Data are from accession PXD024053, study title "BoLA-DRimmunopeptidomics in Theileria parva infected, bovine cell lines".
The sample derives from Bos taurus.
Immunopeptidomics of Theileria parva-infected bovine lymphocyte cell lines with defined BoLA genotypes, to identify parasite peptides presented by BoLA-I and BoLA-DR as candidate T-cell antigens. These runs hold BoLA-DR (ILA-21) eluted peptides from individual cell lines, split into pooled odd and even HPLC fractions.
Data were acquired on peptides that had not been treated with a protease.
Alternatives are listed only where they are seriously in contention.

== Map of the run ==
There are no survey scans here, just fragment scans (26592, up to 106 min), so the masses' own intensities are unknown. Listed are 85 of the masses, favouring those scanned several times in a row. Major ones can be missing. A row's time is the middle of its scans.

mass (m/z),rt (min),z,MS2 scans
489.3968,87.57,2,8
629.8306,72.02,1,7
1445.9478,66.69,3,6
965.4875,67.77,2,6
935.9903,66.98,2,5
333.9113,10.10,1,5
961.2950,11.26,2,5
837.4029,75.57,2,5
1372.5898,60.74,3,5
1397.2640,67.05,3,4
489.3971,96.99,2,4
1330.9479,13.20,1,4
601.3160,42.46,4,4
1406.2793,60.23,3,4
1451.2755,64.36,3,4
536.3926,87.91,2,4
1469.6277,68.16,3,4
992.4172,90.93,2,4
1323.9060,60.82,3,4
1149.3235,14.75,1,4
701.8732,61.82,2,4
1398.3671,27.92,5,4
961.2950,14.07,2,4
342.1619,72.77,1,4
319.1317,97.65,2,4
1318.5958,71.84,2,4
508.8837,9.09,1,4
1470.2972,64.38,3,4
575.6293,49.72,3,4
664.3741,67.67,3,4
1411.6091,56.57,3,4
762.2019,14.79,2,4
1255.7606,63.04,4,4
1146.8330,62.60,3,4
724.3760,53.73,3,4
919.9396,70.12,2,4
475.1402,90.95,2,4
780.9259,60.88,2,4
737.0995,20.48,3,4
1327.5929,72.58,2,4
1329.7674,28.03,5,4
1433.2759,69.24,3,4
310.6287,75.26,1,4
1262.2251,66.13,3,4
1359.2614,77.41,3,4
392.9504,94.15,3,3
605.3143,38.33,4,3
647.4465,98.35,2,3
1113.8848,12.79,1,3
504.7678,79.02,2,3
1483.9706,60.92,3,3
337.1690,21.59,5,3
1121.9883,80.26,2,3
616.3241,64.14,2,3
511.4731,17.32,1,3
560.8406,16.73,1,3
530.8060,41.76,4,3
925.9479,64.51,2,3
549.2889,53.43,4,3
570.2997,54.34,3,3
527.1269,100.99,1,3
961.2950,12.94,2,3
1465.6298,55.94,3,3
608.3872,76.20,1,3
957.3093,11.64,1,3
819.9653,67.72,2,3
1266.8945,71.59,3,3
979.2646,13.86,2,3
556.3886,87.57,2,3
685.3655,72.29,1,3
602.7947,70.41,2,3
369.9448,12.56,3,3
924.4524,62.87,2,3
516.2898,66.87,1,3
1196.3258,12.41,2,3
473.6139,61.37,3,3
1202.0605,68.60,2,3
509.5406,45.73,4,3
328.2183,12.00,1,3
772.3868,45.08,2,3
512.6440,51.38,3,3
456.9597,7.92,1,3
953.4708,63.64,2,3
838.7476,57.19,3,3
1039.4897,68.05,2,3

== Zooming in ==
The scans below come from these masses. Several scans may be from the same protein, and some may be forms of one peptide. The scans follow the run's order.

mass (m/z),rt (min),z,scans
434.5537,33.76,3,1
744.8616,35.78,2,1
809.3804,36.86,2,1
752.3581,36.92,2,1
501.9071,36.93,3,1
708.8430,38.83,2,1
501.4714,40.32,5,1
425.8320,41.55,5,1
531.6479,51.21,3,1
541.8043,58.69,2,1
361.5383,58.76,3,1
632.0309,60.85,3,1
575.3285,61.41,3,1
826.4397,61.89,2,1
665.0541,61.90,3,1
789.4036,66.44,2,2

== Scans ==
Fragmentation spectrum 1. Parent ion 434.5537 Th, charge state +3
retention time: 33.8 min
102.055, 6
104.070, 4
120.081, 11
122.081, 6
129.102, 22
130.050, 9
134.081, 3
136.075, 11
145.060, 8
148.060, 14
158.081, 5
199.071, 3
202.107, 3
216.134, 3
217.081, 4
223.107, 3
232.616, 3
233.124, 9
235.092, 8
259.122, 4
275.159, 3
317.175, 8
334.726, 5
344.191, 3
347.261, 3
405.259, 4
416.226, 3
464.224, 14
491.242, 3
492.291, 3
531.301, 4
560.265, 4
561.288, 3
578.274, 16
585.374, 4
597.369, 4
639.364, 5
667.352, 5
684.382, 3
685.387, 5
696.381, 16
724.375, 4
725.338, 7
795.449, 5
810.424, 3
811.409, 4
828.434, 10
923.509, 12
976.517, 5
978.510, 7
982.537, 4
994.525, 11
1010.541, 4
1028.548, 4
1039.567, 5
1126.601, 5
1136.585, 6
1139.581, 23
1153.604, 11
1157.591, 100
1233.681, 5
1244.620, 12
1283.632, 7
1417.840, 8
What it could be:
#1 GSYRIFSKGASE | 0.99
Ion assignments: E immonium (102.055), F immonium (120.081), y_1-18 (130.050), Y immonium (136.075), b_2 (145.060), y_1 (148.060), internal SK (216.134), y_2-18 (217.081), b_4^2 (232.616), y_2 (235.092), internal SKGA (344.191), b_4 (464.224), y_5 (491.242), y_6-18 (560.265), y_6 (578.274), a_6 (696.381), b_6 (724.375), y_7 (725.338), b_7 (811.409), y_9-18 (976.517), b_9-18 (978.510), y_9 (994.525), b_11-18 (1136.585), y_10-18 (1139.581), y_10 (1157.591), y_11 (1244.620)

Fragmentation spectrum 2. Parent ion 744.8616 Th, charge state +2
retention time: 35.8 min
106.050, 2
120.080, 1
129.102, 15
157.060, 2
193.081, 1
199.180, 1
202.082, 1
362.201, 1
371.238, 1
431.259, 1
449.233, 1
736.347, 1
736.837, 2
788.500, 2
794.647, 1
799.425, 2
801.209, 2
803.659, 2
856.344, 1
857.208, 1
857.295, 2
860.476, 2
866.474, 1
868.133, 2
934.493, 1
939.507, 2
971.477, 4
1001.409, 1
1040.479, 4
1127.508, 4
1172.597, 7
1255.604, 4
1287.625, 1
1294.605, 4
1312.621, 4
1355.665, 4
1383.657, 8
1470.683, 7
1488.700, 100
What it could be:
#1 NSDGSYRIFSKGAS | 0.99
Ion assignments: y_1 (106.050), F immonium (120.080), b_2 (202.082), y_4 (362.201), y_5 (449.233), precursor-17^2 (736.347), b_9 (1040.479), b_10 (1127.508), y_11 (1172.597), b_11 (1255.604), y_12 (1287.625), b_12-18 (1294.605), b_12 (1312.621), a_13 (1355.665), b_13 (1383.657), precursor (1488.700)

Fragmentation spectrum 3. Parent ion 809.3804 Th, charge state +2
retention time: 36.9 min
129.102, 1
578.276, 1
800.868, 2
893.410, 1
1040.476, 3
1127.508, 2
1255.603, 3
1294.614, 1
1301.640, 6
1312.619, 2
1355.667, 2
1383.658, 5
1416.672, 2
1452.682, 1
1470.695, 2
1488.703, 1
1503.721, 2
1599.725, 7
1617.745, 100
Compared with scan 2, the neutral mass is about 129.04 Da heavier. Shared peaks include scan 2's b_9, b_10, b_11, b_12 and b_13. Moved by the same mass: scan 2's y_5 to 578.276 (y_6 here), y_11 to 1301.640 (y_12 here), y_12 to 1416.672 (y_13 here).
What it could be:
#1 NSDGSYRIFSKGASE | 0.99
Ion assignments: y_6 (578.276), precursor-17^2 (800.868), b_8 (893.410), b_9 (1040.476), b_10 (1127.508), b_11 (1255.603), b_12-18 (1294.614), y_12 (1301.640), b_12 (1312.619), a_13 (1355.667), b_13 (1383.658), y_13 (1416.672), b_14-18 (1452.682), b_14 (1470.695), precursor (1617.745)

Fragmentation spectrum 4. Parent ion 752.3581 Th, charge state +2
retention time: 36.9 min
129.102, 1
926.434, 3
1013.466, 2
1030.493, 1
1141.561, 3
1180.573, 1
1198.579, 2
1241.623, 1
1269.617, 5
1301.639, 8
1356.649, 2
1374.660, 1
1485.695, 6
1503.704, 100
Compared with scan 3, the neutral mass is about 114.04 Da lighter. The peaks in common include that scan's y_12. Moved by the same mass: that scan's b_9 to 926.434 (b_8 here), b_10 to 1013.466 (b_9 here), b_11 to 1141.561 (b_10 here), b_12 to 1198.579 (b_11 here), b_13 to 1269.617 (b_12 here).
What it could be:
#1 SDGSYRIFSKGASE | 0.99
Ion assignments: b_8 (926.434), b_9 (1013.466), b_10 (1141.561), b_11-18 (1180.573), b_11 (1198.579), a_12 (1241.623), b_12 (1269.617), y_12 (1301.639), b_13 (1356.649), precursor (1503.704)

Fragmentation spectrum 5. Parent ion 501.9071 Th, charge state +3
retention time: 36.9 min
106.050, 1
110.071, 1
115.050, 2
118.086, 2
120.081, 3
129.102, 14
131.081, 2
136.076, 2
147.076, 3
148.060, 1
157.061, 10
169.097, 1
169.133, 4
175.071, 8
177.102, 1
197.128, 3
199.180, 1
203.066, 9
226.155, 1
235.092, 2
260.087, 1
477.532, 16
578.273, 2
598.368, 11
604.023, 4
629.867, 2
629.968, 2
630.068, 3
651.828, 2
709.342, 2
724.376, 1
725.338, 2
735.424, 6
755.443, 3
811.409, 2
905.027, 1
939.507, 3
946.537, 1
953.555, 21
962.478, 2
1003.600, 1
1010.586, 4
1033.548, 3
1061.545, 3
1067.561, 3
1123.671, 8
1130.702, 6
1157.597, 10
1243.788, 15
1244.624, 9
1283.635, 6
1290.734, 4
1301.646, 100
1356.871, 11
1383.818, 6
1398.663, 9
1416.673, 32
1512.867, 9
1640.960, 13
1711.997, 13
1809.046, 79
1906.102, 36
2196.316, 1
Against scan 3, this peptide measures about 114.05 Da lighter. Shared peaks include scan 3's y_6, y_12 and y_13.
What it could be:
#1 SDGSYRIFSKGASE | 0.99
Ion assignments: F immonium (120.081), Y immonium (136.076), y_1 (148.060), a_2 (175.071), b_2 (203.066), y_2 (235.092), b_3 (260.087), y_6 (578.273), y_7 (725.338), y_10 (1157.597), y_11 (1244.624), y_12-18 (1283.635), y_12 (1301.646), y_13-18 (1398.663), y_13 (1416.673)

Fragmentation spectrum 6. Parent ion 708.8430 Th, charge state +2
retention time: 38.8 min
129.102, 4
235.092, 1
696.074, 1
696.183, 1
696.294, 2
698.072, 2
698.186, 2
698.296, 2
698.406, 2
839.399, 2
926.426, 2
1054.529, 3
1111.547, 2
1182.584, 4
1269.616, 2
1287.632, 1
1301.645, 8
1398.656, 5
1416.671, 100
Relative to scan 4, this peptide measures about 87.03 Da lighter. Recurring here: scan 4's y_12. Shifted by that mass: that scan's b_8 to 839.399 (b_7 here), b_9 to 926.426 (b_8 here), b_10 to 1054.529 (b_9 here), b_11 to 1111.547 (b_10 here), b_12 to 1182.584 (b_11 here).
What it could be:
#1 DGSYRIFSKGASE | 0.99
Ion assignments: y_2 (235.092), b_7 (839.399), b_8 (926.426), b_9 (1054.529), b_10 (1111.547), b_11 (1182.584), b_12 (1269.616), y_12 (1301.645), precursor (1416.671)

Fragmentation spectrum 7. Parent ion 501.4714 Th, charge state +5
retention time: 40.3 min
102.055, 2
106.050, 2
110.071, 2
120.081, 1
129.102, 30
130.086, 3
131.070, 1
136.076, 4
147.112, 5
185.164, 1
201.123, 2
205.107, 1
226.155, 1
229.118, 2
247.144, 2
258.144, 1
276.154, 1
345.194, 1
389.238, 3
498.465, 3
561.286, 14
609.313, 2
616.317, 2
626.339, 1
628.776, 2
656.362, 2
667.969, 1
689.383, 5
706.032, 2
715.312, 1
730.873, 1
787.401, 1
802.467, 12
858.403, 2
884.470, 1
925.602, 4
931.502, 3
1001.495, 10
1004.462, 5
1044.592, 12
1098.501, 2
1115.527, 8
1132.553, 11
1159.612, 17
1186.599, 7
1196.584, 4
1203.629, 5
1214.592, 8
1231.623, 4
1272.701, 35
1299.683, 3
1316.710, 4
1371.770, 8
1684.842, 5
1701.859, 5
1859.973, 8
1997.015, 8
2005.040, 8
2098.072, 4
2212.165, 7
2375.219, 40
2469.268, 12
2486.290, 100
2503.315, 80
What it could be:
#1 KYSKHDMNKVLDLELKGDIEK | 0.99
Ion assignments: E immonium (102.055), H immonium (110.071), y_1-18 (129.102), y_1-17 (130.086), Y immonium (136.076), y_1 (147.112), internal LD-28 (201.123), internal LD (229.118), y_2-18 (258.144), y_2 (276.154), y_6^2 (345.194), y_3 (389.238), y_5 (561.286), b_10^2 (616.317), b_5-18 (626.339), y_6 (689.383), y_7 (802.467), y_8 (931.502), b_8 (1004.462), y_9 (1044.592), b_9-17 (1115.527), b_9 (1132.553), y_10 (1159.612), a_10 (1203.629), b_10-17 (1214.592), b_10 (1231.623), y_11 (1272.701), y_12 (1371.770), b_14-17 (1684.842), b_14 (1701.859), y_16 (1859.973), y_17 (1997.015), b_18-17 (2098.072), y_19 (2212.165), y_20 (2375.219), precursor (2503.315)

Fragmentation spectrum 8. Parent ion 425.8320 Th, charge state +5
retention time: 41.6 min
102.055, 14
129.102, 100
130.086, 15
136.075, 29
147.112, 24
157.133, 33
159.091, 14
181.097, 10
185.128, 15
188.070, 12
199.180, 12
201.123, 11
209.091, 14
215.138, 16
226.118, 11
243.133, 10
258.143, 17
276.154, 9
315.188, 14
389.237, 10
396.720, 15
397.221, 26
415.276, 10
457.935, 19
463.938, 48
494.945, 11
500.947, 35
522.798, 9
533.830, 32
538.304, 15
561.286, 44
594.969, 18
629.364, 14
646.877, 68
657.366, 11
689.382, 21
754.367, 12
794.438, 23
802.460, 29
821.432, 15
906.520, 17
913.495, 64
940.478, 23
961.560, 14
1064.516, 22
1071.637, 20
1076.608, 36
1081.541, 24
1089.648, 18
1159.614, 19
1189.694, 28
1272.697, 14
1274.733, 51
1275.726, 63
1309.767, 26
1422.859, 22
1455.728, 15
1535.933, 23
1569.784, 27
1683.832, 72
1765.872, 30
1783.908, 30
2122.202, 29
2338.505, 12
Against scan 7, the neutral mass is about 378.20 Da lighter. Recurring here: that scan's y_1, y_2, y_3, y_5, y_6, y_7, y_10 and y_11. Shifted by that mass: scan 7's b_9 to 754.367 (b_6 here).
What it could be:
#1 KHDMNKVLDLELKGDIEK | 0.99
Ion assignments: E immonium (102.055), y_1-18 (129.102), y_1-17 (130.086), y_1 (147.112), y_2-18 (258.143), y_2 (276.154), y_3 (389.237), y_9^2 (522.798), y_5 (561.286), y_6 (689.382), b_6 (754.367), y_7 (802.460), y_8-18 (913.495), b_9-17 (1064.516), b_9 (1081.541), y_10 (1159.614), y_11 (1272.697)

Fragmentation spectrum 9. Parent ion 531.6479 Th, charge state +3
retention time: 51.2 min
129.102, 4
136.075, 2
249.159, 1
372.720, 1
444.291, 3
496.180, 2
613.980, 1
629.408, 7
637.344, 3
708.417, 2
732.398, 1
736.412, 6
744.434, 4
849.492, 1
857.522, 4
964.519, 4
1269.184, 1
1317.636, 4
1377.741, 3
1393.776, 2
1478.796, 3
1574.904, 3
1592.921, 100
What it could be:
#1 YRGLFVIDGKGVLR | 0.90
Ion assignments: Y immonium (136.075), y_7^2 (372.720), y_4 (444.291), y_6 (629.408), b_5 (637.344), a_6 (708.417), b_6 (736.412), y_7 (744.434), b_7 (849.492), y_8 (857.522), b_8 (964.519), precursor (1592.921)

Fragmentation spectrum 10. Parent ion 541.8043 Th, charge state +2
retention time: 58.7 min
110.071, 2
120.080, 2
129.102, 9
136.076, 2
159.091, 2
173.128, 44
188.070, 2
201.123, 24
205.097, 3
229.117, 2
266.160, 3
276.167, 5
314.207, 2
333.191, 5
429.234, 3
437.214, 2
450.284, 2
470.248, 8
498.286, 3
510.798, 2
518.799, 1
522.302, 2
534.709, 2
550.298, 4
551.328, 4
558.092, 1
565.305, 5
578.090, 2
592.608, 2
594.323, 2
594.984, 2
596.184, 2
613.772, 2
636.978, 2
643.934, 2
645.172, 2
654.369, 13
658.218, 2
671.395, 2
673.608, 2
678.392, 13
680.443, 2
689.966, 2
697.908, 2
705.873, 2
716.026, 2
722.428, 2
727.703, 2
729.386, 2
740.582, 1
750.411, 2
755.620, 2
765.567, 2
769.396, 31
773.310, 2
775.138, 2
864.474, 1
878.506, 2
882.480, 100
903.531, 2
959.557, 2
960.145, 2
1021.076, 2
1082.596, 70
What it could be:
#1 SILDLAHKW | 0.95
Ion assignments: H immonium (110.071), W immonium (159.091), a_2 (173.128), b_2 (201.123), y_1 (205.097), internal LD (229.117), internal HK (266.160), b_3 (314.207), y_2 (333.191), b_4 (429.234), internal DLAH (437.214), internal LAHK (450.284), y_3 (470.248), y_8^2 (498.286), y_5 (654.369), b_7 (750.411), y_6 (769.396), y_7-18 (864.474), b_8 (878.506), y_7 (882.480), precursor (1082.596)

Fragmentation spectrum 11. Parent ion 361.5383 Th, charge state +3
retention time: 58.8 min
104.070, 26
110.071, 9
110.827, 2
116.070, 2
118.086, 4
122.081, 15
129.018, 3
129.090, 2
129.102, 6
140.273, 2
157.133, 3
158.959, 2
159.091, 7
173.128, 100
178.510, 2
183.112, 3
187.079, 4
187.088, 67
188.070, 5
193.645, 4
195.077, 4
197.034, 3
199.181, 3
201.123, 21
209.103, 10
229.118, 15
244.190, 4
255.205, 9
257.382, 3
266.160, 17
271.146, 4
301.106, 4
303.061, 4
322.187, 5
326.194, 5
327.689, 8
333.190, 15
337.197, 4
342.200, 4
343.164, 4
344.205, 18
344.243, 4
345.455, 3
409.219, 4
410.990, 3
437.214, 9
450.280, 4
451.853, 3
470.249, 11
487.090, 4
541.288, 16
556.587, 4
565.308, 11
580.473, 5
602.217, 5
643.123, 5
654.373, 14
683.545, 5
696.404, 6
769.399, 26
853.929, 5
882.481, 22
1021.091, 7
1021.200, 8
The same neutral mass as scan 10, at another charge and at about the same time. The peaks in common include that scan's b_2, y_2, y_3, y_5, y_6 and y_7.
What it could be:
#1 SILDLAHKW | 0.98
Ion assignments: H immonium (110.071), W immonium (159.091), a_2 (173.128), b_2-18 (183.112), b_2 (201.123), internal AH (209.103), internal LD (229.118), internal HK (266.160), y_4^2 (271.146), internal LAH (322.187), y_5^2 (327.689), y_2 (333.190), internal AHK (337.197), internal ILD (342.200), internal DLAH (437.214), internal LAHK (450.280), y_3 (470.249), y_4 (541.288), y_5 (654.373), y_6 (769.399), y_7 (882.481)

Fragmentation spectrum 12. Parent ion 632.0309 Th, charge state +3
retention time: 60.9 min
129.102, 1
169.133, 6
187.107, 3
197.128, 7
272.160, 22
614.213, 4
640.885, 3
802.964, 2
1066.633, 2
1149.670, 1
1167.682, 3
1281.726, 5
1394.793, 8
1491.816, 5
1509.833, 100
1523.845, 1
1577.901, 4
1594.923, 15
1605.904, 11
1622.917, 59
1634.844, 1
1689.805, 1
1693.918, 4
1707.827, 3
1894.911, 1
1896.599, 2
What it could be:
#1 IDGKGVLRQVTINDLPVG | 0.90
Ion assignments: internal PV-28 (169.133), internal PV (197.128), y_3 (272.160), b_12^2 (640.885), b_15-18^2 (802.964), b_10 (1066.633), b_11-18 (1149.670), b_11 (1167.682), b_14-18 (1491.816), b_14 (1509.833), a_15 (1594.923), b_15-17 (1605.904), b_15 (1622.917)

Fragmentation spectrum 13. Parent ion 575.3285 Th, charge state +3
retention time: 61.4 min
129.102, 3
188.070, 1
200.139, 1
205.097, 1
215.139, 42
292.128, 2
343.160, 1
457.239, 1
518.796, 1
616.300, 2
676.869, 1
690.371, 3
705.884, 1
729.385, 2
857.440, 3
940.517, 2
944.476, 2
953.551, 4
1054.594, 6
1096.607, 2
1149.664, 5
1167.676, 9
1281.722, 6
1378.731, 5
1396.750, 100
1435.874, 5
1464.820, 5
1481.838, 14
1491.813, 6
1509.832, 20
What it could be:
#1 DGKGVLRQVTINDLPV | 0.90
Ion assignments: y_2 (215.139), internal IND (343.160), b_5 (457.239), b_10-18^2 (518.796), b_13-17^2 (690.371), b_9 (953.551), b_10 (1054.594), b_11-18 (1149.664), b_11 (1167.676), b_12 (1281.722), b_13-18 (1378.731), b_13 (1396.750), a_14 (1481.838), b_14-18 (1491.813), b_14 (1509.832)

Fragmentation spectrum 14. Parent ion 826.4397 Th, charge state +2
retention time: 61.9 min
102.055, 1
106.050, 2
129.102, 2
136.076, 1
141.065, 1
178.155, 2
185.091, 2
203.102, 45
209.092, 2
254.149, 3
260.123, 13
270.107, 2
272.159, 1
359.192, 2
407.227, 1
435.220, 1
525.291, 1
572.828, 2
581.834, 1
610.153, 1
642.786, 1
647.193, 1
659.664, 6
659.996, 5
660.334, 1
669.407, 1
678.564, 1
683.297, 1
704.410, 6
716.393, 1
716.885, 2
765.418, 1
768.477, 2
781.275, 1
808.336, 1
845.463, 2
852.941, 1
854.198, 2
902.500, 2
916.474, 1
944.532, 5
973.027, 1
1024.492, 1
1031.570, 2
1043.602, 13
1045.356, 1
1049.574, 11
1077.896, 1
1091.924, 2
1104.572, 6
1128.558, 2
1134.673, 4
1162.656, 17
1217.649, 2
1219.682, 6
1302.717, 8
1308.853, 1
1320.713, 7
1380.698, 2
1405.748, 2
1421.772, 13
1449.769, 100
What it could be:
#1 ASLYIRPTFIGTEPS | 0.99
Ion assignments: E immonium (102.055), y_1 (106.050), Y immonium (136.076), b_2-18 (141.065), y_2-18 (185.091), y_2 (203.102), b_3-18 (254.149), b_3 (272.159), a_4 (407.227), b_4 (435.220), b_9^2 (525.291), b_10-18^2 (572.828), b_10^2 (581.834), b_6 (704.410), b_8 (902.500), b_9-18 (1031.570), b_9 (1049.574), y_10 (1104.572), b_10 (1162.656), y_11 (1217.649), b_11 (1219.682), b_12-18 (1302.717), b_12 (1320.713), y_12 (1380.698), a_13 (1421.772), b_13 (1449.769)

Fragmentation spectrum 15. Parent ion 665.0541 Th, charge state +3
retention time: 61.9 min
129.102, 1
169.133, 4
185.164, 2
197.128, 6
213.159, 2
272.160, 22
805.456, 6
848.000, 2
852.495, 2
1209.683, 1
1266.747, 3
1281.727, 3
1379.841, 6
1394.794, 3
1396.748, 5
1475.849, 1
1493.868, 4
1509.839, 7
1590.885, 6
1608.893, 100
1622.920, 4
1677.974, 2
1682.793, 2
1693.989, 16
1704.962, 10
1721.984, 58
Against scan 12, the neutral mass is about 99.07 Da heavier. The peaks in common include scan 12's y_3. Moved by the same mass: that scan's b_11 to 1266.747 (b_12 here), b_14 to 1608.893 (b_15 here), b_15 to 1721.984 (b_16 here).
What it could be:
#1 VIDGKGVLRQVTINDLPVG | 0.90
Ion assignments: internal PV-28 (169.133), a_2 (185.164), internal PV (197.128), b_2 (213.159), y_3 (272.160), b_16-18^2 (852.495), b_12 (1266.747), b_13 (1379.841), b_14-18 (1475.849), b_14 (1493.868), b_15-18 (1590.885), b_15 (1608.893), a_16 (1693.989), b_16-17 (1704.962), b_16 (1721.984)

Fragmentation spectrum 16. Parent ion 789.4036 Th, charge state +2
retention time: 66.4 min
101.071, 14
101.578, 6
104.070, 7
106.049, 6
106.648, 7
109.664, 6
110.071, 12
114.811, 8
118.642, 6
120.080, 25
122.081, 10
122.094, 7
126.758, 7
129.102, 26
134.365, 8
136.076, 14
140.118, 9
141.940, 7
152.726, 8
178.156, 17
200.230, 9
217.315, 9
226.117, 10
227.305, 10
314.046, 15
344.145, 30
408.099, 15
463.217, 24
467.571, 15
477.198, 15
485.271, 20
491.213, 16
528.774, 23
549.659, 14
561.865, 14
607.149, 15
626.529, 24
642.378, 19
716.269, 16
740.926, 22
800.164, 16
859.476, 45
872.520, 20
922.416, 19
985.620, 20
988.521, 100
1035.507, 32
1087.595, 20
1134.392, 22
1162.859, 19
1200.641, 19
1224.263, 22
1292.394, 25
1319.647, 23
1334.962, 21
What it could be:
#1 IDDFVEFARPQIAG | 0.90
Ion assignments: Q immonium (101.071), F immonium (120.080), b_3 (344.145), a_4 (463.217), internal DDFV (477.198), y_5 (485.271), b_4 (491.213), y_8 (859.476), y_9 (988.521), y_10 (1087.595)

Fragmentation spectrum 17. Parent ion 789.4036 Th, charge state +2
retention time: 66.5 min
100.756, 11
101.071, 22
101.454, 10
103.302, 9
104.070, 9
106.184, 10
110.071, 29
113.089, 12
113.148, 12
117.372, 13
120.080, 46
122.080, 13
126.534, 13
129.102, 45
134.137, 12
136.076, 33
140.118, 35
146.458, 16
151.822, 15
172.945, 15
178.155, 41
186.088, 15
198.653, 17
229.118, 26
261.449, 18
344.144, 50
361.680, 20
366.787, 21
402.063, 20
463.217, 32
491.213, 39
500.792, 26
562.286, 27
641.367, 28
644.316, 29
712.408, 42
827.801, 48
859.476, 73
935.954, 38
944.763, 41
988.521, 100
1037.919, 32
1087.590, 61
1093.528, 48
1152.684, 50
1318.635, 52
The same precursor as scan 16 and at about the same time. The peaks in common include scan 16's b_3, b_4, y_8, y_9 and y_10.
What it could be:
#1 IDDFVEFARPQIAG | 0.99
Ion assignments: Q immonium (101.071), F immonium (120.080), b_2 (229.118), b_3 (344.144), a_4 (463.217), b_4 (491.213), y_6 (641.367), y_7 (712.408), y_8 (859.476), y_9 (988.521), y_10 (1087.590), b_9 (1093.528), b_11 (1318.635)

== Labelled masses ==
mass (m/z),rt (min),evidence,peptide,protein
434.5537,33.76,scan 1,GSYRIFSKGASE,ATP2B1
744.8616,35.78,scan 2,NSDGSYRIFSKGAS,ATP2B1
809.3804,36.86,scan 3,NSDGSYRIFSKGASE,ATP2B1
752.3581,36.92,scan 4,SDGSYRIFSKGASE,ATP2B1
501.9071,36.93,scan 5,SDGSYRIFSKGASE,ATP2B1
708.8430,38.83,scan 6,DGSYRIFSKGASE,ATP2B1
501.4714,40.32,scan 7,KYSKHDMNKVLDLELKGDIEK,ANXA1
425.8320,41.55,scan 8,KHDMNKVLDLELKGDIEK,ANXA1
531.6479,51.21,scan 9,YRGLFVIDGKGVLR,PRDX2
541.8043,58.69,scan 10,SILDLAHKW,BCAT1
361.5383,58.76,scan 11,SILDLAHKW,BCAT1
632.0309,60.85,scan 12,IDGKGVLRQVTINDLPVG,PRDX2
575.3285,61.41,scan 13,DGKGVLRQVTINDLPV,PRDX2
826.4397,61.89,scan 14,ASLYIRPTFIGTEPS,BCAT1
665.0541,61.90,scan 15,VIDGKGVLRQVTINDLPVG,PRDX2
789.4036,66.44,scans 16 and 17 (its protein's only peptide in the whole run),IDDFVEFARPQIAG,DCUN1D1 (rests on one peptide)

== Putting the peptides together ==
- Scans 1, 2, 3, 4, 5 and 6: 5 peptides of Calcium-transporting ATPase (ATP2B1, A0A3Q1ND98). These scans cover residues 591-605 of its 1249 residues.
- Scans 7 and 8: 2 peptides of Annexin A1 (ANXA1, P46193). These scans cover residues 242-262 of its 346 residues.
- Scans 9, 12, 13 and 15: 4 peptides of Peroxiredoxin-2 (PRDX2, Q9BGI3). These scans cover residues 127-150 of its 199 residues.
- Scans 10, 11 and 14: 2 peptides of Branched-chain-amino-acid aminotransferase (BCAT1, A0AAA9SX45). These scans cover residues 228-242 and 363-371 of its 456 residues.